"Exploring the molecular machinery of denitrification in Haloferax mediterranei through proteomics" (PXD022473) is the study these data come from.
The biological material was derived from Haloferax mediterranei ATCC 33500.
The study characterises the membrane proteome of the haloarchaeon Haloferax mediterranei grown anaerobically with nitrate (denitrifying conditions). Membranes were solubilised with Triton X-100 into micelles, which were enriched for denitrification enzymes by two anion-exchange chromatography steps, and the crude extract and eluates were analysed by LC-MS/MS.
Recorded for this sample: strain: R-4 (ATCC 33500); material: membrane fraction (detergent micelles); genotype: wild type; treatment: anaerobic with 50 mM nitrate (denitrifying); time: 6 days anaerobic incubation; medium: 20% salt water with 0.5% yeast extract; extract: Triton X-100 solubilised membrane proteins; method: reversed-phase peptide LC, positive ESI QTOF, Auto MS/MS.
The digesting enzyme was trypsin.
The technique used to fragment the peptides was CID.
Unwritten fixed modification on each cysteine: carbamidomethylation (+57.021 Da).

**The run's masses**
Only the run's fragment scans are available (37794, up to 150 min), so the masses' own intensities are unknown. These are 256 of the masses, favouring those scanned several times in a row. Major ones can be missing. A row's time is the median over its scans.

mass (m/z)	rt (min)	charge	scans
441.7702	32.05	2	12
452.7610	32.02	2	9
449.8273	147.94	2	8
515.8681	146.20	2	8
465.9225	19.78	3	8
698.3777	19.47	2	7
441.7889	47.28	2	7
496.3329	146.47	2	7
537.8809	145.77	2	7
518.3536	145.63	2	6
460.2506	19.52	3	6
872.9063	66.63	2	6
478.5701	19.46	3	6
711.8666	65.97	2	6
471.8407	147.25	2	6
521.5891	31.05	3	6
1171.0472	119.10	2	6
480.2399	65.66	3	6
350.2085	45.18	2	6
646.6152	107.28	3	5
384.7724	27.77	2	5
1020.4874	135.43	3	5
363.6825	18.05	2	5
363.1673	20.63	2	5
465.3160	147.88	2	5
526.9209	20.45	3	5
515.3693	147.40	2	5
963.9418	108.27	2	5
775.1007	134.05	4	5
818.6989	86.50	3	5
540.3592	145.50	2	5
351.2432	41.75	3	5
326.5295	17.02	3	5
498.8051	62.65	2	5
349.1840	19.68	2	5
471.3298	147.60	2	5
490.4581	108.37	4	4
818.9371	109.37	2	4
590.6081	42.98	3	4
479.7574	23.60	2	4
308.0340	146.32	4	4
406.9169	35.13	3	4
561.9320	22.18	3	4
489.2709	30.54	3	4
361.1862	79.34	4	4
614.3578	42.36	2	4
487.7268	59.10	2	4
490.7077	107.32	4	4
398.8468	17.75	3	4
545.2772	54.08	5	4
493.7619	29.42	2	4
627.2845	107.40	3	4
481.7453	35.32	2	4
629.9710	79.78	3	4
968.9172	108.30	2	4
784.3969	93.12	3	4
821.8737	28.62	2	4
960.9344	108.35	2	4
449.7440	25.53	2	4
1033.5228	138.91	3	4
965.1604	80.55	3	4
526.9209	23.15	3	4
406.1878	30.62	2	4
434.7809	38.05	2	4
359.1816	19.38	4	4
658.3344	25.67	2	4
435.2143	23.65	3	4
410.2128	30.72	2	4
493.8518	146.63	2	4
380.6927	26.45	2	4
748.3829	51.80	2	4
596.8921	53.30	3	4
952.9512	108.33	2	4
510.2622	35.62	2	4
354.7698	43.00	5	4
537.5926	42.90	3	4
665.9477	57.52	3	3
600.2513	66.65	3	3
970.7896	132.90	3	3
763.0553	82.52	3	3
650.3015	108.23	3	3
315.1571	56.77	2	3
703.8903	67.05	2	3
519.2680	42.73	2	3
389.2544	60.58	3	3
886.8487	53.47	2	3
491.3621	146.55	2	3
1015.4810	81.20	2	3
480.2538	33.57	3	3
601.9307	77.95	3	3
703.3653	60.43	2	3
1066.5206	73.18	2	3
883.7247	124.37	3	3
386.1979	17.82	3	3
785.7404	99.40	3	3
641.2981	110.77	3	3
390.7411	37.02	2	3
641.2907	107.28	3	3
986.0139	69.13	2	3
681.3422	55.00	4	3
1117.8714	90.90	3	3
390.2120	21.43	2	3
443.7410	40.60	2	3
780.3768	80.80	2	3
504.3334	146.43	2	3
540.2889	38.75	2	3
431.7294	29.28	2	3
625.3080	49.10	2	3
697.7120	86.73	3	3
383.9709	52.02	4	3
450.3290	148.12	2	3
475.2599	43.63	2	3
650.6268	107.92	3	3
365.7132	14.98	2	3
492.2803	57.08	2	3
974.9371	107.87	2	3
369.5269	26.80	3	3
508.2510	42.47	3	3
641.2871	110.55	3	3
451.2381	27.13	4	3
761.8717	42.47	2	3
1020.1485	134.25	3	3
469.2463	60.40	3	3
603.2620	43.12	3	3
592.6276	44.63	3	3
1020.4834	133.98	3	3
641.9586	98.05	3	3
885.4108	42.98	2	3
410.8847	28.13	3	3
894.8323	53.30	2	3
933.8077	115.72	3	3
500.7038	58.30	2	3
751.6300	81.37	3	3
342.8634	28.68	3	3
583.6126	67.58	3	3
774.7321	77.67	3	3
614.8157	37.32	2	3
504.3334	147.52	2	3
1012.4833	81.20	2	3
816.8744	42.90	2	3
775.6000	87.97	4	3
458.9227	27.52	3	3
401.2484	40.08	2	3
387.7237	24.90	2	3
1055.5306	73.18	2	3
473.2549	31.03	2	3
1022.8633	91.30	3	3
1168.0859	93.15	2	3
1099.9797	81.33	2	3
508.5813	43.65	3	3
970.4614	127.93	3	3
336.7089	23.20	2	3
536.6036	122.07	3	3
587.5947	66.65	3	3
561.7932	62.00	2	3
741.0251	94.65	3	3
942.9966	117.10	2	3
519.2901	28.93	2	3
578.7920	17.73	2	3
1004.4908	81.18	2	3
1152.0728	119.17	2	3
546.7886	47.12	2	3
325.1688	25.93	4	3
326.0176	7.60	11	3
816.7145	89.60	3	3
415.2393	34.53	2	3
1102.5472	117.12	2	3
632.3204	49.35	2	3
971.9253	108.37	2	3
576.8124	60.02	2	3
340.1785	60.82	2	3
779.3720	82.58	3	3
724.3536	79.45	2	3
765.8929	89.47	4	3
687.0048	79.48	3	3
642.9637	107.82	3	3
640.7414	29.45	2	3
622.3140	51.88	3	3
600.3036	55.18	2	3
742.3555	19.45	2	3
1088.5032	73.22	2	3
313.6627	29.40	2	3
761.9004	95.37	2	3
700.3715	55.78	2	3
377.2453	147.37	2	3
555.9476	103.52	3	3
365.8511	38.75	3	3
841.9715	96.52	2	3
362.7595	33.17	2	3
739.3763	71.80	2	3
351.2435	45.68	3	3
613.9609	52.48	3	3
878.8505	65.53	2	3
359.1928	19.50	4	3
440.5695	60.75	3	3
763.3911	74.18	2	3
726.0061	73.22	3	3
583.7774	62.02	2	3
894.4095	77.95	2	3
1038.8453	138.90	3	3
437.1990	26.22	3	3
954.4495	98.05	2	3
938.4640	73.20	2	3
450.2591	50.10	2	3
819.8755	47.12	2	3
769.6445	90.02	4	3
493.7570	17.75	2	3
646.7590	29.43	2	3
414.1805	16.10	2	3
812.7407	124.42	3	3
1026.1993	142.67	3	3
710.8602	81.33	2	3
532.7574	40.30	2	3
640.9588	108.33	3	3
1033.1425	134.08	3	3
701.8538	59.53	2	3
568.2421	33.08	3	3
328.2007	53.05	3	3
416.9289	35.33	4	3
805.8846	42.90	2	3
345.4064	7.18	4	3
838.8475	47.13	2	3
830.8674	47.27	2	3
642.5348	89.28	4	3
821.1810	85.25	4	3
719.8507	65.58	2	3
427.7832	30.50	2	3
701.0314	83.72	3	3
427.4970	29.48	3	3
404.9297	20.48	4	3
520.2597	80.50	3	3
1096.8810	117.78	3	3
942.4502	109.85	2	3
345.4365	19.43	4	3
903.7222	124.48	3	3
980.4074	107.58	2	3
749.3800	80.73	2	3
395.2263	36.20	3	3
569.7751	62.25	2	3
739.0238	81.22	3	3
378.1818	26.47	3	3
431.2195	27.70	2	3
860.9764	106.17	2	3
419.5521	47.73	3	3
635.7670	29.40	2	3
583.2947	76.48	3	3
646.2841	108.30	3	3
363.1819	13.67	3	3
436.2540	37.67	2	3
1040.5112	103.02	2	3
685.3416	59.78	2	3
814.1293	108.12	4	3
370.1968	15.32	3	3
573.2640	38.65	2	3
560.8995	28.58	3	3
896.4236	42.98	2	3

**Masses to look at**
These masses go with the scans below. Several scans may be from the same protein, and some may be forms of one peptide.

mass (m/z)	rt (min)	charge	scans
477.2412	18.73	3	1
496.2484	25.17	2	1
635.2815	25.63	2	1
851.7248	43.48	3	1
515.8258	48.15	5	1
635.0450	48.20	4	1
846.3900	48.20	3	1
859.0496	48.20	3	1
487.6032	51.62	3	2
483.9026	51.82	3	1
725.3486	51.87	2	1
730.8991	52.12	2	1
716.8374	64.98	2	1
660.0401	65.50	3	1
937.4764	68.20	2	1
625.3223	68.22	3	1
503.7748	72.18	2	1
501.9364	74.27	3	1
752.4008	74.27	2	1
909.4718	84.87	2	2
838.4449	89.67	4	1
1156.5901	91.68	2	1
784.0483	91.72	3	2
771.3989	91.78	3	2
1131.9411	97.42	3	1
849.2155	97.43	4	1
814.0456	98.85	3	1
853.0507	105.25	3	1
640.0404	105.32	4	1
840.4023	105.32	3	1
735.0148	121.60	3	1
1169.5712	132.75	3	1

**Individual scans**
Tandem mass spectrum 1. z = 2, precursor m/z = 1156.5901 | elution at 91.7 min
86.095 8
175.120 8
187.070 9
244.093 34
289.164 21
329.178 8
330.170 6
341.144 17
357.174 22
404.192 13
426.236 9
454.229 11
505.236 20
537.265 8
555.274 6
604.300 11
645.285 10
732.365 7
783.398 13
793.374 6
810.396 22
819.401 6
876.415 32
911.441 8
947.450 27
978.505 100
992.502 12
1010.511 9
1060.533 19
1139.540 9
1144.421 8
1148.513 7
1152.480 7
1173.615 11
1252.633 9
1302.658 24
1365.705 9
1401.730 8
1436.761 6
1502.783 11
Peaks accounted for:
- 175.120: y1 +R
- 289.164: y2 +N
- 404.192: y3 +D
- 505.236: y4 +T
- 604.300: y5 +V
- 732.365: y6 +Q
- 819.401: y7 +S
- 876.415: y8 +G
- 947.450: y9 +A
- 1060.533: y10 +I
- 1173.615: y11 +I
- 1302.658: y12 +E
- 1401.730: y13 +V
- 1502.783: y14 +T
- 978.505: y18^2+
- 187.070: b2 +DA
- 244.093: b3 +G
- 357.174: b4 +L
- 454.229: b5 +P
- 810.396: b8 +ENI
- 911.441: b9 +T
- 1010.511: b10 +V
- 1139.540: b11 +E
- 1252.633: b12 +I
- 1365.705: b13 +I
- 1436.761: b14 +A
- 793.374: b8-17
- 992.502: b10-18
- 426.236: a5
- 341.144: internal-PEN
- 555.274: internal-PENIT
- 86.095: imm L/I
Candidate peptides:
#1 DAGLPENITVEIIAGSQVTDNR, 0.99
Source protein: Extracellular solute-binding protein (rbsB-2, I3R826)

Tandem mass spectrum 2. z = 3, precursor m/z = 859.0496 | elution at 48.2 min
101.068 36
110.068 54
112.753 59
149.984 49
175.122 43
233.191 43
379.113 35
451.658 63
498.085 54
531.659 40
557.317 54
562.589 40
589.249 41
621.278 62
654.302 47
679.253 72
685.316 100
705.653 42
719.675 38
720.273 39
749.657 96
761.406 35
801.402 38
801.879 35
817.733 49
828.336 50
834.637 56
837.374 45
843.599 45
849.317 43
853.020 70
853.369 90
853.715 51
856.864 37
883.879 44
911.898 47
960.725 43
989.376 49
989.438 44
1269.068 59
Peaks accounted for: no ion series assigned
Candidate peptides: unidentified

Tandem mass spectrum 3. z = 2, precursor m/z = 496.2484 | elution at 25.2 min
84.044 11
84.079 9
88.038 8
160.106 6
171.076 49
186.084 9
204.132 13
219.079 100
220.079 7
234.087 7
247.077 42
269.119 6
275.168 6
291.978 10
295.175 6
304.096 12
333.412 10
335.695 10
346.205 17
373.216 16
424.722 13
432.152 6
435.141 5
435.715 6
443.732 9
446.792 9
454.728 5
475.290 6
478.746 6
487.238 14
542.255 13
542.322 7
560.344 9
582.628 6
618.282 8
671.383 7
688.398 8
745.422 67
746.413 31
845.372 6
Peaks accounted for:
- 204.132: y2 +GK
- 275.168: y3 +A
- 346.205: y4 +A
- 560.344: y6 +TI
- 688.398: y7 +Q
- 745.422: y8 +G
- 373.216: y8^2+
- 247.077: b2 +DM
- 304.096: b3 +G
- 432.152: b4 +Q
- 845.372: b9
- 542.322: y6-18
- 671.383: y7-17
- 335.695: y7-18^2+
- 88.038: a1
- 219.079: a2
- 487.238: p-18^2+
- 84.044: imm Q-17
Candidate peptides:
#1 DMGQTIAAGK, 0.99
Source protein: Elongation factor 1-alpha (tef1A, I3R1H3)

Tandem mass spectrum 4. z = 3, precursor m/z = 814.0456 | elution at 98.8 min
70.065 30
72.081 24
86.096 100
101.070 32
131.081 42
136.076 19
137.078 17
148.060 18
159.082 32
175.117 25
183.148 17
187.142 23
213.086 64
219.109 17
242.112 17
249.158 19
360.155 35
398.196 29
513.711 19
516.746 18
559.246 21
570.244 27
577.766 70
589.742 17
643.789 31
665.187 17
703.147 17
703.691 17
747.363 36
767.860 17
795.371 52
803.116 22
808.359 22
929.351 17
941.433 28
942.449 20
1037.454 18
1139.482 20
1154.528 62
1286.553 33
Peaks accounted for: no ion series assigned
Candidate peptides: none found

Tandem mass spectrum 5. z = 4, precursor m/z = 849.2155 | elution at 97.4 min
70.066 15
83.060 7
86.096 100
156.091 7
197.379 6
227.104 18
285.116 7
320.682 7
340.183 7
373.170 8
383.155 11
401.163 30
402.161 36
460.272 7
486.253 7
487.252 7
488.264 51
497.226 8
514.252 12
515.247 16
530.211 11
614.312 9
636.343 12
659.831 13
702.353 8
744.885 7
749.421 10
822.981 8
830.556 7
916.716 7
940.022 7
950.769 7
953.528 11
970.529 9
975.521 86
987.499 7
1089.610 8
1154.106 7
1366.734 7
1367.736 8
Peaks accounted for:
- 636.343: y6
- 749.421: y7 +L
- 975.521: y9 +PE
- 488.264: y9^2+
- 744.885: y14^2+
- 402.161: b5
- 515.247: b6 +I
- 614.312: b7 +V
- 970.529: b10 +TVR
- 1366.734: b13 +PQK[Carbamyl]
- 953.528: b18^2+
- 487.252: a6
- 227.104: internal-EP
- 340.183: internal-IEP
- 401.163: internal-EPSS
- 514.252: internal-PSSEI
- 70.066: imm P
- 86.096: imm L/I
- 1367.736: b13 isotope
Candidate peptides:
#1 SGDAAIVTVRPQK[Carbamyl]PLSIEPSSEIPELGSFAVR, 0.40
#2 something else, 0.60
Source protein: Elongation factor 1-alpha (tef1A, I3R1H3), if the peptide is right

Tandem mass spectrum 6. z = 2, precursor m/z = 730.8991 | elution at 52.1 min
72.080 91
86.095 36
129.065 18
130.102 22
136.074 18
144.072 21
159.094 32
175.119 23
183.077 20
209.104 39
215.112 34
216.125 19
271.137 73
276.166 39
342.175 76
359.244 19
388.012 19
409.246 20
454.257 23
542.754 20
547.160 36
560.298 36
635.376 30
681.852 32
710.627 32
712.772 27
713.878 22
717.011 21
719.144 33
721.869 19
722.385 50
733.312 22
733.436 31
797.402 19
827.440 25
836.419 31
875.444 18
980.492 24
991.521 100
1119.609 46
Peaks accounted for:
- 175.119: y1 +R
- 359.244: y3 +AL
- 733.436: y6 +VFQ
- 991.521: y8 +EE
- 1119.609: y9 +K
- 271.137: b3 +VGN
- 342.175: b4 +A
- 827.440: b8
- 722.385: p-17^2+
- 72.080: imm V
- 86.095: imm L/I
Candidate peptides:
#1 VGNAKEEVFQALR, 0.99
Source protein: Extracellular solute-binding protein (rbsB-2, I3R826)

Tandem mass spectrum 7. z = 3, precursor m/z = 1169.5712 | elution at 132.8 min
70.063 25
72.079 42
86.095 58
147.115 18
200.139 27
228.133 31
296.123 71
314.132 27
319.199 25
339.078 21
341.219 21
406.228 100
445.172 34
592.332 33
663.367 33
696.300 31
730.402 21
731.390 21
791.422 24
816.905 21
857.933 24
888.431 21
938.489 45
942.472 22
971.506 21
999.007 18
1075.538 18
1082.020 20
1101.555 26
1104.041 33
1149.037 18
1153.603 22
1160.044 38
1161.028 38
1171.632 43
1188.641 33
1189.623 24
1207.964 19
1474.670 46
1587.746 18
Peaks accounted for:
- 147.115: y1 +K
- 319.199: y3 +TA
- 406.228: y4 +S
- 592.332: y6 +SV
- 663.367: y7 +A
- 791.422: y8 +Q
- 938.489: y9 +F
- 1101.555: y10 +Y
- 1474.670: y13 +EDE
- 1587.746: y14 +I
- 888.431: y16^2+ +ST
- 1160.044: y21^2+
- 228.133: b2 +NL
- 341.219: b3 +L
- 730.402: b6 +QNF
- 1075.538: b9 +SK[Carbamyl]S
- 1188.641: b10 +L
- 816.905: b14^2+
- 971.506: b8-17
- 1171.632: b10-17
- 857.933: b15-17^2+
- 200.139: a2
- 296.123: internal-PSE-18
- 314.132: internal-PSE
- 445.172: internal-PSEM
- 70.063: imm P
- 72.079: imm V
- 86.095: imm L/I
Candidate peptides:
#1 NLLQNFSK[Carbamyl]SLPSEMVSTIEDEYFQASVSTAK, 0.85
#2 something else, 0.15
Source protein: Extracellular solute-binding protein (rbsB-2, I3R826)

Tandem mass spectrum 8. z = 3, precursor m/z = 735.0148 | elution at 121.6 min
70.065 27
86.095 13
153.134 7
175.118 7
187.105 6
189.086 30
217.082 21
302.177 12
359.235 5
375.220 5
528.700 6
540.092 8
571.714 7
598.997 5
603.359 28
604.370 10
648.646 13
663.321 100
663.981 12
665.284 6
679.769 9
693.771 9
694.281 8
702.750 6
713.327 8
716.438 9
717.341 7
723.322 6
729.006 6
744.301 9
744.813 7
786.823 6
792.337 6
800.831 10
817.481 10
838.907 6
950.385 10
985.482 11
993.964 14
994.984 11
Peaks accounted for:
- 175.118: y1 +R
- 359.235: y3 +IA
- 603.359: y5 +PF
- 302.177: y5^2+
- 716.438: y6 +I
- 817.481: y7 +T
- 993.964: y17^2+
- 217.082: b2 +SE
- 985.482: y17-17^2+
- 189.086: a2
- 729.006: p-18^3+
- 70.065: imm P
- 86.095: imm L/I
Candidate peptides:
#1 SEPTLLMMDSGWTIPFIAR and a calcium ion in place of two protons (+37.947 Da), position not fixed by the fragments, 0.40
#2 something else, 0.60
Source protein: Extracellular solute-binding protein (rbsB-2, I3R826), if the peptide is right

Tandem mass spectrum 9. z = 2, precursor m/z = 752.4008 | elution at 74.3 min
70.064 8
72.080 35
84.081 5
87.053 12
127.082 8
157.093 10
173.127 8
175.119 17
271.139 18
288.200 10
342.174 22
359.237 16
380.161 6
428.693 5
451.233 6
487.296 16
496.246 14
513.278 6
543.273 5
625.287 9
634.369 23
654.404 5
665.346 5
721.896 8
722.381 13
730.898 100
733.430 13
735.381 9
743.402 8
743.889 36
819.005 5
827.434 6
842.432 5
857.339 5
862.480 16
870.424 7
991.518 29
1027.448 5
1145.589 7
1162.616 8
Compared with scan 6, this peptide measures about 43.00 Da heavier. Shared peaks include scan 6's b3, b4, y1, y3, y6 and y8. Shifted by that mass: scan 6's b8 to 870.424, y9 to 1162.616.
Peaks accounted for:
- 175.119: y1 +R
- 288.200: y2 +L
- 359.237: y3 +A
- 487.296: y4 +Q
- 634.369: y5 +F
- 733.430: y6 +V
- 862.480: y7 +E
- 991.518: y8 +E
- 1162.616: y9 +K[Carbamyl]
- 271.139: b3 +VGN
- 342.174: b4 +A
- 513.278: b5 +K[Carbamyl]
- 870.424: b8 +EEV
- 665.346: b12^2+
- 1145.589: y9-17
- 496.246: b5-17
- 625.287: b6-17
- 842.432: a8
- 743.402: p-18^2+
- 743.889: p-17^2+
- 72.080: imm V
Candidate peptides:
#1 VGNAK[Carbamyl]EEVFQALR, 0.90
Source protein: Extracellular solute-binding protein (rbsB-2, I3R826)

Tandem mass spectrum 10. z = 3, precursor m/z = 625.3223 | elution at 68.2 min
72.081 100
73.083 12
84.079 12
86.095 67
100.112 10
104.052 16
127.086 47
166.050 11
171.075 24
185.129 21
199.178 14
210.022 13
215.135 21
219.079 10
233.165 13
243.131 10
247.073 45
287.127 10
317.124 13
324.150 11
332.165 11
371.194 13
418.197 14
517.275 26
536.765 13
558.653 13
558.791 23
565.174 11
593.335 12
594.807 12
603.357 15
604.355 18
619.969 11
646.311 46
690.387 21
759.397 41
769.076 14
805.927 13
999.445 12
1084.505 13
Peaks accounted for:
- 418.197: y3 +NER
- 517.275: y4 +V
- 646.311: y5 +E
- 759.397: y6 +L
- 247.073: b2 +DM
- 371.194: y6-18^2+
- 805.927: y15-17^2+
- 999.445: b10-17
- 219.079: a2
- 243.131: internal-LE
- 317.124: internal-MGQ
- 72.081: imm V
- 86.095: imm L/I
- 104.052: imm M
- 73.083: imm V isotope
Candidate peptides:
#1 DMGQTIAAGK[Carbamyl]VLEVNER, 0.35
#2 something else, 0.65
Source protein: Elongation factor 1-alpha (tef1A, I3R1H3), if the peptide is right

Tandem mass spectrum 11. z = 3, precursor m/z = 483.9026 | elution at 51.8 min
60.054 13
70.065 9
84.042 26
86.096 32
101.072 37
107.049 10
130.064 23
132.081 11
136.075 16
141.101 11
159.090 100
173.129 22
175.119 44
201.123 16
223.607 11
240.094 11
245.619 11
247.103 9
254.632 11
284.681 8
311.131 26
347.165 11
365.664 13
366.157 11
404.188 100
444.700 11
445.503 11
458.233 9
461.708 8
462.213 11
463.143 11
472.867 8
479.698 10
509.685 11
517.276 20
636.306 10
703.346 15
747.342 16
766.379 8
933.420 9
Peaks accounted for:
- 175.119: y1 +R
- 347.165: y3 +GD
- 404.188: y4 +G
- 517.276: y5 +L
- 703.346: y6 +W
- 747.342: b6
- 933.420: b7 +W
- 311.131: b3-17
- 101.072: a1
- 86.096: imm L/I
- 136.075: imm Y
- 159.090: imm W
Candidate peptides:
#1 QAQYQQWLGGDR, 0.90
Source protein: Extracellular solute-binding protein (rbsB-2, I3R826)

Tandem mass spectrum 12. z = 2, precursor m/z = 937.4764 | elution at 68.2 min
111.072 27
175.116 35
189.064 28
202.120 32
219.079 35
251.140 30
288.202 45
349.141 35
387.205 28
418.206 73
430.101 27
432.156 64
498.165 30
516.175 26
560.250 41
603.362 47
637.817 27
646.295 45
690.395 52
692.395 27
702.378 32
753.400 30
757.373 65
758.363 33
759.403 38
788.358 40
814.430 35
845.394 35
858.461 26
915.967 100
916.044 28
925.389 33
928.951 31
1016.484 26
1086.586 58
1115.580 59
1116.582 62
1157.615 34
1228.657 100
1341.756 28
Against scan 3, the neutral mass is about 882.46 Da heavier. Recurring here: that scan's b4. Shifted by that mass, divided by the ion's charge: scan 3's y2 to 1086.586 (y9 here), y3 to 1157.615 (y10 here), y8^2+ to 814.430 (y15^2+ here).
Peaks accounted for:
- 175.116: y1 +R
- 418.206: y3 +NE
- 759.403: y6 +LEV
- 858.461: y7 +V
- 1086.586: y9 +GK[Carbamyl]
- 1157.615: y10 +A
- 1341.756: y12 +IA
- 814.430: y15^2+ +GQT
- 432.156: b4
- 646.295: b6 +TI
- 788.358: b8 +AA
- 845.394: b9 +G
- 1016.484: b10 +K[Carbamyl]
- 1228.657: b12 +VL
- 516.175: b5-17
- 219.079: a2
- 928.951: p-17^2+
Candidate peptides:
#1 DMGQTIAAGK[Carbamyl]VLEVNER, 0.85
#2 something else, 0.15
Source protein: Elongation factor 1-alpha (tef1A, I3R1H3)

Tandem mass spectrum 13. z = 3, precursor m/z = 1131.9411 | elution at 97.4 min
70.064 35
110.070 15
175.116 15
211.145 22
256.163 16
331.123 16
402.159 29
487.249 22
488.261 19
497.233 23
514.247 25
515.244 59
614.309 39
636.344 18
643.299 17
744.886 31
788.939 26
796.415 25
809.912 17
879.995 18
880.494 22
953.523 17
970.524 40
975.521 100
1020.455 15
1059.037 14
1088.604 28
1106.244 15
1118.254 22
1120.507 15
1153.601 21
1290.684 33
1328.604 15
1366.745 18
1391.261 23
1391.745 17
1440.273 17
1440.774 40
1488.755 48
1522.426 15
Peaks accounted for:
- 175.116: y1 +R
- 636.344: y6
- 975.521: y9 +PEL
- 488.261: y9^2+
- 1088.604: y10 +I
- 1488.755: y14
- 744.886: y14^2+
- 1290.684: y23^2+
- 1440.273: y26^2+ +VTV
- 331.123: b4
- 402.159: b5 +A
- 515.244: b6 +I
- 614.309: b7 +V
- 970.524: b10 +TVR
- 1366.745: b13 +PQK[Carbamyl]
- 788.939: b15^2+ +PL
- 953.523: b18^2+ +SIE
- 1153.601: b22^2+
- 497.233: b6-18
- 796.415: b9-18
- 879.995: b17-18^2+
- 880.494: b17-17^2+
- 487.249: a6
- 211.145: internal-PL
- 256.163: internal-AAI
- 514.247: internal-PSSEI
- 70.064: imm P
- 1440.774: y26^2+ isotope
Candidate peptides:
#1 SGDAAIVTVRPQK[Carbamyl]PLSIEPSSEIPELGSFAVR, 0.35
#2 something else, 0.65
Source protein: Elongation factor 1-alpha (tef1A, I3R1H3), if the peptide is right

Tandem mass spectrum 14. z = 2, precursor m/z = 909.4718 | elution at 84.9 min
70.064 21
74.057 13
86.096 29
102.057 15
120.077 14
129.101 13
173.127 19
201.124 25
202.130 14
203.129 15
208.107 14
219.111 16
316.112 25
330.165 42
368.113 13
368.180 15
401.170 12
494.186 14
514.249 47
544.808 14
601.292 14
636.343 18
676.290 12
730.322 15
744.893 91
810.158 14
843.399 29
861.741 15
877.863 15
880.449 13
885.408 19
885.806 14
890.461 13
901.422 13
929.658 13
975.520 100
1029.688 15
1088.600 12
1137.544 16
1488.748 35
Peaks accounted for:
- 636.343: y6
- 975.520: y9 +PEL
- 1088.600: y10 +I
- 544.808: y10^2+
- 1488.748: y14
- 744.893: y14^2+
- 201.124: b2 +SI
- 330.165: b3 +E
- 514.249: b5 +PS
- 601.292: b6 +S
- 730.322: b7 +E
- 843.399: b8 +I
- 173.127: a2
- 219.111: internal-FA
- 70.064: imm P
- 86.096: imm L/I
Candidate peptides:
#1 SIEPSSEIPELGSFAVR, 0.90
Source protein: Elongation factor 1-alpha (tef1A, I3R1H3)

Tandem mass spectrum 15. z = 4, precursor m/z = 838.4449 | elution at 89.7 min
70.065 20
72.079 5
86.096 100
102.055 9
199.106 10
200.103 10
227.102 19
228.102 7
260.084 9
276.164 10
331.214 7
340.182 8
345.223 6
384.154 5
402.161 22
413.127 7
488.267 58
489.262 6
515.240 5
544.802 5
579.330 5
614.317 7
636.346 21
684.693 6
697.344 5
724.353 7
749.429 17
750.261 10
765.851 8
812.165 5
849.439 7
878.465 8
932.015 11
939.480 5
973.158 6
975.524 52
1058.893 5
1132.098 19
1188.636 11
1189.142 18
Compared with scan 14, this peptide measures about 1532.82 Da heavier. Recurring here: that scan's y6, y9 and y10^2+.
Peaks accounted for:
- 345.223: y3 +AVR
- 579.330: y5 +SF
- 636.346: y6 +G
- 749.429: y7 +L
- 878.465: y8 +E
- 975.524: y9 +P
- 488.267: y9^2+
- 544.802: y10^2+ +I
- 260.084: b3 +SGD
- 402.161: b5 +AA
- 515.240: b6 +I
- 614.317: b7 +V
- 932.015: b18^2+
- 1132.098: b22^2+
- 1188.636: b23^2+ +I
- 384.154: b5-18
- 697.344: b8-18
- 199.106: internal-EP-28
- 227.102: internal-EP
- 70.065: imm P
- 72.079: imm V
- 86.096: imm L/I
- 102.055: imm E
- 1189.142: b23^2+ isotope
Candidate peptides:
#1 SGDAAIVTVRPQKPLSIEPSSEIPELGSFAVR, 0.90
Source protein: Elongation factor 1-alpha (tef1A, I3R1H3)

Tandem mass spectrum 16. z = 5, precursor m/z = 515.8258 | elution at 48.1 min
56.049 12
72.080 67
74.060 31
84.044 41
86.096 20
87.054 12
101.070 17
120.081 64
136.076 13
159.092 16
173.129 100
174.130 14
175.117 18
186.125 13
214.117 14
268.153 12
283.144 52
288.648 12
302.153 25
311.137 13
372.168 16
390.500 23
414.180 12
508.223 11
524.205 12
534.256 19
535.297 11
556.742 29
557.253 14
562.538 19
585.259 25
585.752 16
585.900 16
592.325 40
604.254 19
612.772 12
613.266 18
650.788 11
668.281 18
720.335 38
Peaks accounted for:
- 175.117: y1 +R
- 535.297: y4 +FNV
- 268.153: y4^2+
- 592.325: y5 +G
- 508.223: y9^2+
- 556.742: y10^2+ +P
- 585.259: y11^2+ +G
- 604.254: b10^2+
- 668.281: b11^2+ +Q
- 74.060: a1
- 173.129: a2
- 186.125: internal-NV-28
- 214.117: internal-NV
- 72.080: imm V
- 84.044: imm E-18
- 87.054: imm N
- 101.070: imm Q
- 120.081: imm F
Candidate peptides:
#1 TVEMHHEEVDQAGPGDNVGFNVR with a calcium ion in place of two protons (+37.947 Da) (unlocalised), 0.40
#2 something else, 0.60
Source protein: Elongation factor 1-alpha (tef1A, I3R1H3), if the peptide is right

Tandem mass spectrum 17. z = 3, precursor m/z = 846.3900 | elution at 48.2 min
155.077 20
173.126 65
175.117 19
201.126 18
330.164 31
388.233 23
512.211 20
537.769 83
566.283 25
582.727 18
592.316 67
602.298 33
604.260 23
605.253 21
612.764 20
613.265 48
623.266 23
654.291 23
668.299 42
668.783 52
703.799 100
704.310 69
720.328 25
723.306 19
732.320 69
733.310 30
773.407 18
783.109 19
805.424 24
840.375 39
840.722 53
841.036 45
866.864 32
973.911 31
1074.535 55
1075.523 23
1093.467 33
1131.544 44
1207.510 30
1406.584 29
Peaks accounted for:
- 175.117: y1 +R
- 388.233: y3 +NV
- 592.316: y5 +GF
- 805.424: y7 +NV
- 1074.535: y10 +PGD
- 537.769: y10^2+
- 1131.544: y11 +G
- 566.283: y11^2+
- 201.126: b2 +TV
- 330.164: b3 +E
- 1207.510: b10
- 604.260: b10^2+
- 1406.584: b12 +QA
- 703.799: b12^2+
- 732.320: b13^2+ +G
- 866.864: b16^2+ +PGD
- 723.306: b13-18^2+
- 173.126: a2
- 840.375: p-18^3+
- 840.722: p-17^3+
Candidate peptides:
#1 TVEMHHEEVDQAGPGDNVGFNVR, 0.90
Source protein: Elongation factor 1-alpha (tef1A, I3R1H3)

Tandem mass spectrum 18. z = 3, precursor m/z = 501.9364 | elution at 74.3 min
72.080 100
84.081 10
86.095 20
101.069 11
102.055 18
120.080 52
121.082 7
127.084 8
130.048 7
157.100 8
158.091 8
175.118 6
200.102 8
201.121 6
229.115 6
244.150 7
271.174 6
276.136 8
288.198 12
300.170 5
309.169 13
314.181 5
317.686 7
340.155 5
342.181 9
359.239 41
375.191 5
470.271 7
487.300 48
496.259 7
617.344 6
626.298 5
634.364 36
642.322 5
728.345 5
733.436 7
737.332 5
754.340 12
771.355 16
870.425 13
The same neutral mass as scan 9, in a different charge state and at about the same time. A modification may sit on another residue here, which would move the fragments between the two sites. The peaks in common include that scan's b8, y1, y2, y3, y4, y5 and y6.
Peaks accounted for:
- 175.118: y1 +R
- 288.198: y2 +L
- 359.239: y3 +A
- 487.300: y4 +Q
- 244.150: y4^2+
- 634.364: y5 +F
- 317.686: y5^2+
- 733.436: y6 +V
- 496.259: y8^2+ +EE
- 200.102: b2 +[Carbamyl]-VG
- 642.322: b6
- 771.355: b7 +E
- 870.425: b8 +V
- 158.091: y1-17
- 271.174: y2-17
- 470.271: y4-17
- 617.344: y5-17
- 309.169: y5-17^2+
- 754.340: b7-17
- 201.121: internal-EV-28
- 229.115: internal-EV
- 314.181: internal-NAK
- 72.080: imm V
- 84.081: imm K-17
- 86.095: imm L/I
- 101.069: imm Q
- 102.055: imm E
- 120.080: imm F
- 121.082: imm F isotope
Candidate peptides:
#1 [Carbamyl]-VGNAKEEVFQALR, 0.50
#2 VGNAK[Carbamyl]EEVFQALR, 0.30
#3 something else, 0.20
The fragments leave the site open.
Source protein: Extracellular solute-binding protein (rbsB-2, I3R826)

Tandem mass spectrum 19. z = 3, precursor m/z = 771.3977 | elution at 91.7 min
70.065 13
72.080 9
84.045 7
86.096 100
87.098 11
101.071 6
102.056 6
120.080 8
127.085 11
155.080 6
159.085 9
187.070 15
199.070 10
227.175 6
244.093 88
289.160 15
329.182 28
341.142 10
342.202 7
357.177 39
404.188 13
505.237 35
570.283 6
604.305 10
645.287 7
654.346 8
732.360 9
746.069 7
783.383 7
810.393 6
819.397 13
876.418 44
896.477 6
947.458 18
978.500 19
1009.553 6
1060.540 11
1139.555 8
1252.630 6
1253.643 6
The same neutral mass as scan 1, at another charge and at about the same time. The peaks in common include scan 1's y4, y5, y6, y7, y8, y9, y10 and y18^2+.
Peaks accounted for:
- 289.160: y2 +NR
- 404.188: y3 +D
- 505.237: y4 +T
- 604.305: y5 +V
- 732.360: y6 +Q
- 819.397: y7 +S
- 876.418: y8 +G
- 947.458: y9 +A
- 1060.540: y10 +I
- 978.500: y18^2+
- 187.070: b2 +DA
- 244.093: b3 +G
- 357.177: b4 +L
- 810.393: b8
- 1139.555: b11 +TVE
- 1252.630: b12 +I
- 329.182: a4
- 227.175: internal-II
- 342.202: internal-VEI
- 654.346: internal-PENITV
- 70.065: imm P
- 72.080: imm V
- 84.045: imm E-18
- 86.096: imm L/I
- 101.071: imm Q
- 102.056: imm E
- 87.098: imm L/I isotope
- 1253.643: b12 isotope
Candidate peptides:
#1 DAGLPENITVEIIAGSQVTDNR, 0.99
Source protein: Extracellular solute-binding protein (rbsB-2, I3R826)

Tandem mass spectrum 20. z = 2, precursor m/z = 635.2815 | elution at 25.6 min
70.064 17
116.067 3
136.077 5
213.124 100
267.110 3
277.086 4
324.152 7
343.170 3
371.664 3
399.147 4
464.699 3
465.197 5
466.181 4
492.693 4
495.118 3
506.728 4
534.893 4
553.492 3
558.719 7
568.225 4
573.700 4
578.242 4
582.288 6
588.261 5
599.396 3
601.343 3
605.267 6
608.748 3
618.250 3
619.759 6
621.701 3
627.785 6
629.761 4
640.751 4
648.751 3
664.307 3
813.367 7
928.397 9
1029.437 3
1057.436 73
Peaks accounted for:
- 213.124: y2 +PP
- 588.261: b5
- 371.664: b7^2+ +GP
- 813.367: b8 +A
- 928.397: b9 +D
- 464.699: b9^2+
- 1057.436: b10 +E
- 324.152: y3-18
- 1029.437: a10
- 70.064: imm P
Candidate peptides:
#1 RGDVCGPADEPP, 0.75
#2 something else, 0.25
Source protein: Elongation factor 1-alpha (tef1A, I3R1H3), if the peptide is right

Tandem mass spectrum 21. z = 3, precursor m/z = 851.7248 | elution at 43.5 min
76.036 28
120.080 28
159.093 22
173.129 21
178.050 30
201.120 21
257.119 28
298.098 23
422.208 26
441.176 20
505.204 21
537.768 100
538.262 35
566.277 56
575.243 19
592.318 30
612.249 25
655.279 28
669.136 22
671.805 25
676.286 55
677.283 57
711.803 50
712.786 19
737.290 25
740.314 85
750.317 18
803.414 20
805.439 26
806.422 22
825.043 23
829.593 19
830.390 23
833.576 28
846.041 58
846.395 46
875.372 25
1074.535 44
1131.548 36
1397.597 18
Compared with scan 17, this peptide measures about 16.00 Da heavier. The peaks in common include scan 17's b2, y5, y7, y10, y10^2+, y11 and y11^2+. Shifted by that mass, divided by the ion's charge: scan 17's b10^2+ to 612.249, b12^2+ to 711.803, b13^2+ to 740.314.
Peaks accounted for:
- 592.318: y5
- 805.439: y7 +NV
- 1074.535: y10 +PGD
- 537.768: y10^2+
- 1131.548: y11 +G
- 566.277: y11^2+
- 201.120: b2 +TV
- 505.204: b8^2+
- 612.249: b10^2+ +VD
- 676.286: b11^2+ +Q
- 711.803: b12^2+ +A
- 740.314: b13^2+ +G
- 173.129: a2
- 846.041: p-17^3+
- 120.080: imm F
Candidate peptides:
#1 TVEM[Oxidation]HHEEVDQAGPGDNVGFNVR, 0.90
Source protein: Elongation factor 1-alpha (tef1A, I3R1H3)

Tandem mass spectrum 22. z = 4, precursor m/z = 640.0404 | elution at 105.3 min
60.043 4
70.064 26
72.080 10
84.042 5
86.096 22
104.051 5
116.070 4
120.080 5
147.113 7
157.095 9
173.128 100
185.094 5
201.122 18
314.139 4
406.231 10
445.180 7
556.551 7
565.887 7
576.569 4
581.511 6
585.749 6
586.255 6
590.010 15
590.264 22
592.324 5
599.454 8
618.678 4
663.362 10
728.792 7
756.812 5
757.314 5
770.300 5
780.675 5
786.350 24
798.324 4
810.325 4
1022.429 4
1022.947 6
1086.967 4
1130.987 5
Peaks accounted for:
- 147.113: y1 +K
- 406.231: y4 +STA
- 592.324: y6 +SV
- 663.362: y7 +A
- 756.812: y13^2+
- 1022.429: y18^2+
- 1086.967: y19^2+ +E
- 590.010: y21^4+ +PS
- 201.122: b2 +SL
- 173.128: a2
- 60.043: imm S
- 70.064: imm P
- 72.080: imm V
- 86.096: imm L/I
- 104.051: imm M
- 120.080: imm F
- 590.264: y21^4+ isotope
- 757.314: y13^2+ isotope
Candidate peptides:
#1 SLPSEMVSTIEDEYFQASVSTAK + a calcium ion in place of two protons (+37.947 Da) (site open), 0.40
#2 something else, 0.60
Source protein: Extracellular solute-binding protein (rbsB-2, I3R826), if the peptide is right

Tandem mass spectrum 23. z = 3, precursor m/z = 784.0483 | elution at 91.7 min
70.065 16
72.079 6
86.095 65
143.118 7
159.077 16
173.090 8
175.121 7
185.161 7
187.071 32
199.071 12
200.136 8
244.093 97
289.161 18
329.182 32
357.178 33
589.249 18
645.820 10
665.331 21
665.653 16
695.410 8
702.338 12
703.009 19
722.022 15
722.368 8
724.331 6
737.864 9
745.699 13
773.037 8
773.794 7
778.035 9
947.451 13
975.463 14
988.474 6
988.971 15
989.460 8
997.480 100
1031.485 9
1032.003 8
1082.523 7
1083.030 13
Peaks accounted for:
- 175.121: y1 +R
- 289.161: y2 +N
- 947.451: y9
- 997.480: y18^2+
- 1082.523: y20^2+ +GL
- 722.022: y20^3+
- 745.699: y21^3+ +A
- 187.071: b2 +DA
- 244.093: b3 +G
- 357.178: b4 +L
- 988.474: y18-18^2+
- 988.971: y18-17^2+
- 159.077: a2
- 329.182: a4
- 778.035: p-18^3+
- 70.065: imm P
- 72.079: imm V
- 86.095: imm L/I
- 1083.030: y20^2+ isotope
Candidate peptides:
#1 DAGLPENITVEIIAGSQVTDNR plus a calcium ion in place of two protons (+37.947 Da), site not determined, 0.40
#2 something else, 0.60
Source protein: Extracellular solute-binding protein (rbsB-2, I3R826), if the peptide is right

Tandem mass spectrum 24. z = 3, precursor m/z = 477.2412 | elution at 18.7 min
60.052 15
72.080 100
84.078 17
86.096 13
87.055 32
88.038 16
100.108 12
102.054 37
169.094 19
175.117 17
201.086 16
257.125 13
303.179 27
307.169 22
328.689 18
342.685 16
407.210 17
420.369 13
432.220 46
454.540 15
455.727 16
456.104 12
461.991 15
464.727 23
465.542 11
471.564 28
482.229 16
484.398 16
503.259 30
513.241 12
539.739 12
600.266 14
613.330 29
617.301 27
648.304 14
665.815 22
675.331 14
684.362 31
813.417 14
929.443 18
Peaks accounted for:
- 175.117: y1 +R
- 303.179: y2 +Q
- 432.220: y3 +E
- 503.259: y4 +A
- 617.301: y5 +N
- 665.815: y11^2+
- 613.330: b5
- 307.169: b5^2+
- 684.362: b6 +A
- 342.685: b6^2+
- 813.417: b7 +E
- 407.210: b7^2+
- 600.266: y5-17
- 471.564: p-17^3+
- 201.086: internal-EA
- 72.080: imm V
- 86.096: imm L/I
- 87.055: imm N
- 88.038: imm D
- 102.054: imm E
Candidate peptides:
#1 VDRLEAENAEQR, 0.99
Source protein: Uncharacterized protein (HFX_1505, I3R4Q2)

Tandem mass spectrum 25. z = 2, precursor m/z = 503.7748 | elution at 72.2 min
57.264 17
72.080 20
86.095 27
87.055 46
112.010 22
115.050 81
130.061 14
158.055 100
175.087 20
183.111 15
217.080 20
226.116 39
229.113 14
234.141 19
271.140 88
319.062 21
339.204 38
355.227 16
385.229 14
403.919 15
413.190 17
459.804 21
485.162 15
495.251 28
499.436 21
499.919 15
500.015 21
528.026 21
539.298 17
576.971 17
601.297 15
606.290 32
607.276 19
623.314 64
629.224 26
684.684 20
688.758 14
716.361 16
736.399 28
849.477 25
Peaks accounted for:
- 234.141: y2 +SK
- 495.251: y4 +NF
- 623.314: y5 +Q
- 736.399: y6 +L
- 849.477: y7 +L
- 158.055: b1 +[Carbamyl]-N
- 271.140: b2 +L
- 606.290: y5-17
- 130.061: a1
- 86.095: imm L/I
- 87.055: imm N
Candidate peptides:
#1 [Carbamyl]-NLLQNFSK, 0.90
Source protein: Extracellular solute-binding protein (rbsB-2, I3R826)

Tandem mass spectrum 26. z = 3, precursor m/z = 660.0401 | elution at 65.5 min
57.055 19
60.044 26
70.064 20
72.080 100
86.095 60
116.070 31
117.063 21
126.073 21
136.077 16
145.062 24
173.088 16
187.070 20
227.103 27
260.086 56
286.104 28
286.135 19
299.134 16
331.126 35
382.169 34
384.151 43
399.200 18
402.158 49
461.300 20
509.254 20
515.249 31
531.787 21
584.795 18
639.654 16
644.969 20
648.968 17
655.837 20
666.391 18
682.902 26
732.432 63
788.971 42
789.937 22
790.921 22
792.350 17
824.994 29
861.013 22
Relative to scan 15, this peptide measures about 1372.65 Da lighter. Shared peaks include that scan's b3, b5 and b6.
Peaks accounted for:
- 116.070: y1 +P
- 682.902: y12^2+
- 732.432: y13^2+ +V
- 788.971: y14^2+ +I
- 145.062: b2 +SG
- 260.086: b3 +D
- 331.126: b4 +A
- 402.158: b5 +A
- 515.249: b6 +I
- 227.103: y2-18
- 384.151: b5-18
- 60.044: a1
- 187.070: internal-DA
- 70.064: imm P
- 72.080: imm V
- 86.095: imm L/I
Candidate peptides:
#1 SGDAAIVTVRPQKPLSIEP, 0.90
Source protein: Elongation factor 1-alpha (tef1A, I3R1H3)

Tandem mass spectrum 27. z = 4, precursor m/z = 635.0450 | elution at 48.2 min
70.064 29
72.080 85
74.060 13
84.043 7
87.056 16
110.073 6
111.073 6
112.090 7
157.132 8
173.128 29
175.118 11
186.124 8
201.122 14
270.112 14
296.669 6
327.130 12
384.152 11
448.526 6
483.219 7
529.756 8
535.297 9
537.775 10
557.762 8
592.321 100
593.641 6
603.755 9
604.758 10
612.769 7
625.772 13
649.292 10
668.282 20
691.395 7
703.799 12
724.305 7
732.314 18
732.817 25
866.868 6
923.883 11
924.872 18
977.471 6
The same neutral mass as scan 17, at another charge and at about the same time. Shared peaks include that scan's b2, b12^2+, b13^2+, b16^2+, y1, y5 and y10^2+.
Peaks accounted for:
- 175.118: y1 +R
- 535.297: y4 +FNV
- 592.321: y5 +G
- 296.669: y5^2+
- 691.395: y6 +V
- 977.471: y9 +GDN
- 537.775: y10^2+ +P
- 201.122: b2 +TV
- 668.282: b11^2+
- 703.799: b12^2+ +A
- 732.314: b13^2+ +G
- 866.868: b16^2+ +PGD
- 923.883: b17^2+ +N
- 649.292: b18^3+ +V
- 557.762: y11-17^2+
- 74.060: a1
- 173.128: a2
- 327.130: internal-GPGD
- 384.152: internal-PGDN
- 483.219: internal-PGDNV
- 70.064: imm P
- 72.080: imm V
- 84.043: imm E-18
- 87.056: imm N
- 110.073: imm H
- 732.817: b13^2+ isotope
Candidate peptides:
#1 TVEMHHEEVDQAGPGDNVGFNVR, 0.90
Source protein: Elongation factor 1-alpha (tef1A, I3R1H3)

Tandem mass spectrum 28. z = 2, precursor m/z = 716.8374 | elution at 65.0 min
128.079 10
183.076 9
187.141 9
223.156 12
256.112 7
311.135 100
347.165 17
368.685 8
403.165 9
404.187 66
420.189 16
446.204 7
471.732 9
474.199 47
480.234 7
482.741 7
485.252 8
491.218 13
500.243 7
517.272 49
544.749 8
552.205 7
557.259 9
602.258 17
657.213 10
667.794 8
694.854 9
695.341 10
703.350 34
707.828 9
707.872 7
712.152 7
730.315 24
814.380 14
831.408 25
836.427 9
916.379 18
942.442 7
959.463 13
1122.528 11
Compared with scan 11, the neutral mass is about 17.03 Da lighter. Recurring here: that scan's y3, y4, y5 and y6. Shifted by that mass: that scan's b6 to 730.315, b7 to 916.379.
Peaks accounted for:
- 347.165: y3 +GDR
- 404.187: y4 +G
- 517.272: y5 +L
- 703.350: y6 +W
- 831.408: y7 +Q
- 959.463: y8 +Q
- 480.234: y8^2+
- 1122.528: y9 +Y
- 183.076: b2 +[Gln->pyro-Glu]-QA
- 311.135: b3 +Q
- 474.199: b4 +Y
- 602.258: b5 +Q
- 730.315: b6 +Q
- 916.379: b7 +W
- 500.243: y5-17
- 814.380: y7-17
- 942.442: y8-17
- 471.732: y8-17^2+
- 446.204: a4
- 707.828: p-18^2+
- 420.189: internal-QYQ
- 485.252: internal-QWLG
Candidate peptides:
#1 [Gln->pyro-Glu]-QAQYQQWLGGDR, 0.99
Source protein: Extracellular solute-binding protein (rbsB-2, I3R826)

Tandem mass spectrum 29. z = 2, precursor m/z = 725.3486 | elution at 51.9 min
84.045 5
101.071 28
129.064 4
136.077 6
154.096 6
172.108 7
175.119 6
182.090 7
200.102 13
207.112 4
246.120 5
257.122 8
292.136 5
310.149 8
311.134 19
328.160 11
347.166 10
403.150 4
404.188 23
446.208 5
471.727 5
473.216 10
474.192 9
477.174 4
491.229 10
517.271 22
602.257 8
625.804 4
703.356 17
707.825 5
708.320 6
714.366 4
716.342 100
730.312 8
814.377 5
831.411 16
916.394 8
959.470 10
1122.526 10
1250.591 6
The same neutral mass as scan 11, in a different charge state and at about the same time. The peaks in common include scan 11's y1, y3, y4, y5 and y6.
Peaks accounted for:
- 175.119: y1 +R
- 347.166: y3 +GD
- 404.188: y4 +G
- 517.271: y5 +L
- 703.356: y6 +W
- 831.411: y7 +Q
- 959.470: y8 +Q
- 1122.526: y9 +Y
- 1250.591: y10 +Q
- 625.804: y10^2+
- 200.102: b2 +QA
- 328.160: b3 +Q
- 491.229: b4 +Y
- 814.377: y7-17
- 471.727: y8-17^2+
- 182.090: b2-18
- 310.149: b3-18
- 311.134: b3-17
- 473.216: b4-18
- 474.192: b4-17
- 602.257: b5-17
- 730.312: b6-17
- 916.394: b7-17
- 101.071: a1
- 172.108: a2
- 716.342: p-18^2+
- 257.122: internal-QQ
- 84.045: imm Q-17
- 136.077: imm Y
Candidate peptides:
#1 QAQYQQWLGGDR, 0.99
Source protein: Extracellular solute-binding protein (rbsB-2, I3R826)

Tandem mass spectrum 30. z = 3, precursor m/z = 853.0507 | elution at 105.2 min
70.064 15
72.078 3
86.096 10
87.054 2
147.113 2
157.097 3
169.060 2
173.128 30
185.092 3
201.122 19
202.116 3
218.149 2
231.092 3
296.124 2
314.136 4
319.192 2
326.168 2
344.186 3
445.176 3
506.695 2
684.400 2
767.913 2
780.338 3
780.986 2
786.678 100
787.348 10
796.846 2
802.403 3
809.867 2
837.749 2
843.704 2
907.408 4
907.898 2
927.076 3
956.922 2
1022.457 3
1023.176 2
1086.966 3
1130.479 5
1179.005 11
Peaks accounted for:
- 147.113: y1 +K
- 218.149: y2 +A
- 319.192: y3 +T
- 956.922: y17^2+
- 1022.457: y18^2+ +M
- 1086.966: y19^2+ +E
- 1130.479: y20^2+ +S
- 1179.005: y21^2+ +P
- 201.122: b2 +SL
- 173.128: a2
- 296.124: internal-PSE-18
- 314.136: internal-PSE
- 445.176: internal-PSEM
- 70.064: imm P
- 72.078: imm V
- 86.096: imm L/I
Candidate peptides:
#1 SLPSEMVSTIEDEYFQASVSTAK and a calcium ion in place of two protons (+37.947 Da), position not fixed by the fragments, 0.40
#2 something else, 0.60
Source protein: Extracellular solute-binding protein (rbsB-2, I3R826), if the peptide is right

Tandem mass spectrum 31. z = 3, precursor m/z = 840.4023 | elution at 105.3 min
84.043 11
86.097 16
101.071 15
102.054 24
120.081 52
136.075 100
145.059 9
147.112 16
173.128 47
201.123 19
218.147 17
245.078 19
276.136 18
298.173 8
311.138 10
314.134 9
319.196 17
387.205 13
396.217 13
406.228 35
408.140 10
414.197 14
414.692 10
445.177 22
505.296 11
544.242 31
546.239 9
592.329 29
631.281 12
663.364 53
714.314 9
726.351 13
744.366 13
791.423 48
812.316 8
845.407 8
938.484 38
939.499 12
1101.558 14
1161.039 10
Compared with scan 7, this peptide measures about 987.51 Da lighter. The peaks in common include that scan's y1, y3, y4, y6, y7, y8, y9 and y10.
Peaks accounted for:
- 147.112: y1 +K
- 218.147: y2 +A
- 319.196: y3 +T
- 406.228: y4 +S
- 505.296: y5 +V
- 592.329: y6 +S
- 663.364: y7 +A
- 791.423: y8 +Q
- 396.217: y8^2+
- 938.484: y9 +F
- 1101.558: y10 +Y
- 201.123: b2 +SL
- 298.173: b3 +P
- 744.366: b7
- 387.205: y8-18^2+
- 726.351: b7-18
- 173.128: a2
- 245.078: internal-ED
- 276.136: internal-FQ
- 311.138: internal-YF
- 314.134: internal-PSE
- 408.140: internal-DEY
- 445.177: internal-PSEM
- 544.242: internal-PSEMV
- 84.043: imm E-18
- 86.097: imm L/I
- 101.071: imm Q
- 102.054: imm E
- 120.081: imm F
- 136.075: imm Y
Candidate peptides:
#1 SLPSEMVSTIEDEYFQASVSTAK, 0.99
Source protein: Extracellular solute-binding protein (rbsB-2, I3R826)

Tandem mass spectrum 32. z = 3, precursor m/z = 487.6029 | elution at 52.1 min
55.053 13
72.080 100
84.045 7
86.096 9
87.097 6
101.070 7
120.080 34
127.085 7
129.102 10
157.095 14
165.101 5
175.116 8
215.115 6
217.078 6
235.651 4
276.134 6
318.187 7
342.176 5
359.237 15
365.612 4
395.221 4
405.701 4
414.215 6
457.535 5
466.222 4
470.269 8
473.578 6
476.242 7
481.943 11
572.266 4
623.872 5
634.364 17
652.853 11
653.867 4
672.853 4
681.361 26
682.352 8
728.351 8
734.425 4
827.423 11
Same neutral mass as scan 6, in a different charge state and at about the same time. Recurring here: that scan's b4, b8, y1 and y3.
Peaks accounted for:
- 175.116: y1 +R
- 359.237: y3 +AL
- 634.364: y5 +FQ
- 652.853: y11^2+
- 681.361: y12^2+ +G
- 157.095: b2 +VG
- 342.176: b4 +NA
- 470.269: b5 +K
- 728.351: b7 +EE
- 827.423: b8 +V
- 414.215: b8^2+
- 672.853: y12-17^2+
- 405.701: b8-17^2+
- 129.102: a2
- 276.134: internal-FQ
- 72.080: imm V
- 84.045: imm E-18
- 86.096: imm L/I
- 101.070: imm Q
- 120.080: imm F
Candidate peptides:
#1 VGNAKEEVFQALR, 0.99
Source protein: Extracellular solute-binding protein (rbsB-2, I3R826)

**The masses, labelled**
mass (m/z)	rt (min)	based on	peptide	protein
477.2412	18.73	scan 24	VDRLEAENAEQR	Uncharacterized protein (I3R4Q2)
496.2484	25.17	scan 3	DMGQTIAAGK	tef1A
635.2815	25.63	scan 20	RGDVCGPADEPP (uncertain)	tef1A, if the peptide is right
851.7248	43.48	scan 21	TVEM[Oxidation]HHEEVDQAGPGDNVGFNVR	tef1A
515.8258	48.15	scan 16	TVEMHHEEVDQAGPGDNVGFNVR, carrying a calcium ion in place of two protons (+37.947 Da) at an undetermined site (only a guess)	tef1A, if the peptide is right
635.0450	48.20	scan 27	TVEMHHEEVDQAGPGDNVGFNVR	tef1A
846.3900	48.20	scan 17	TVEMHHEEVDQAGPGDNVGFNVR	tef1A
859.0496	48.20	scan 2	unknown	-
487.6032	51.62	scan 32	VGNAKEEVFQALR	rbsB-2
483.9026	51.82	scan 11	QAQYQQWLGGDR	rbsB-2
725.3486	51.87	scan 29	QAQYQQWLGGDR	rbsB-2
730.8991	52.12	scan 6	VGNAKEEVFQALR	rbsB-2
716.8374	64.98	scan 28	[Gln->pyro-Glu]-QAQYQQWLGGDR	rbsB-2
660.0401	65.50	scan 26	SGDAAIVTVRPQKPLSIEP	tef1A
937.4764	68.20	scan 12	DMGQTIAAGK[Carbamyl]VLEVNER	tef1A
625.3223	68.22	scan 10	DMGQTIAAGK[Carbamyl]VLEVNER (only a guess)	tef1A, if the peptide is right
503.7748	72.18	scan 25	[Carbamyl]-NLLQNFSK	rbsB-2
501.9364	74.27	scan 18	[Carbamyl]-VGNAKEEVFQALR (site uncertain)	rbsB-2
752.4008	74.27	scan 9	VGNAK[Carbamyl]EEVFQALR	rbsB-2
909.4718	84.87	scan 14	SIEPSSEIPELGSFAVR	tef1A
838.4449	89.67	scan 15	SGDAAIVTVRPQKPLSIEPSSEIPELGSFAVR	tef1A
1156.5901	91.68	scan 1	DAGLPENITVEIIAGSQVTDNR	rbsB-2
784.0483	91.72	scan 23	DAGLPENITVEIIAGSQVTDNR and a calcium ion in place of two protons (+37.947 Da), position not fixed by the fragments (only a guess)	rbsB-2, if the peptide is right
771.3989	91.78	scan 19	DAGLPENITVEIIAGSQVTDNR	rbsB-2
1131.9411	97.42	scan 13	SGDAAIVTVRPQK[Carbamyl]PLSIEPSSEIPELGSFAVR (only a guess)	tef1A, if the peptide is right
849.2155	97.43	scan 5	SGDAAIVTVRPQK[Carbamyl]PLSIEPSSEIPELGSFAVR (only a guess)	tef1A, if the peptide is right
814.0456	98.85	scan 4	unknown	-
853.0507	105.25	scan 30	SLPSEMVSTIEDEYFQASVSTAK with a calcium ion in place of two protons (+37.947 Da) (unlocalised) (only a guess)	rbsB-2, if the peptide is right
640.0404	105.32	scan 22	SLPSEMVSTIEDEYFQASVSTAK plus a calcium ion in place of two protons (+37.947 Da), site not determined (only a guess)	rbsB-2, if the peptide is right
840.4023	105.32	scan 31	SLPSEMVSTIEDEYFQASVSTAK	rbsB-2
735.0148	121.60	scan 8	SEPTLLMMDSGWTIPFIAR and a calcium ion in place of two protons (+37.947 Da), position not fixed by the fragments (only a guess)	rbsB-2, if the peptide is right
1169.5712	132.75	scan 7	NLLQNFSK[Carbamyl]SLPSEMVSTIEDEYFQASVSTAK	rbsB-2

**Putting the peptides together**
- Scans 1, 6, 7, 9, 11, 18, 19, 25, 28, 29, 31 and 32: 6 peptides of Extracellular solute-binding protein (rbsB-2, I3R826). These scans cover residues 74-120 and 140-170 of its 511 residues. Scans 8, 22, 23 and 30 may belong here too.
- Scans 3, 12, 14, 15, 17, 21, 26 and 27: 6 peptides of Elongation factor 1-alpha (tef1A, I3R1H3). These scans cover residues 269-291 and 373-421 of its 421 residues. Scans 5, 10, 13, 16 and 20 may belong here too.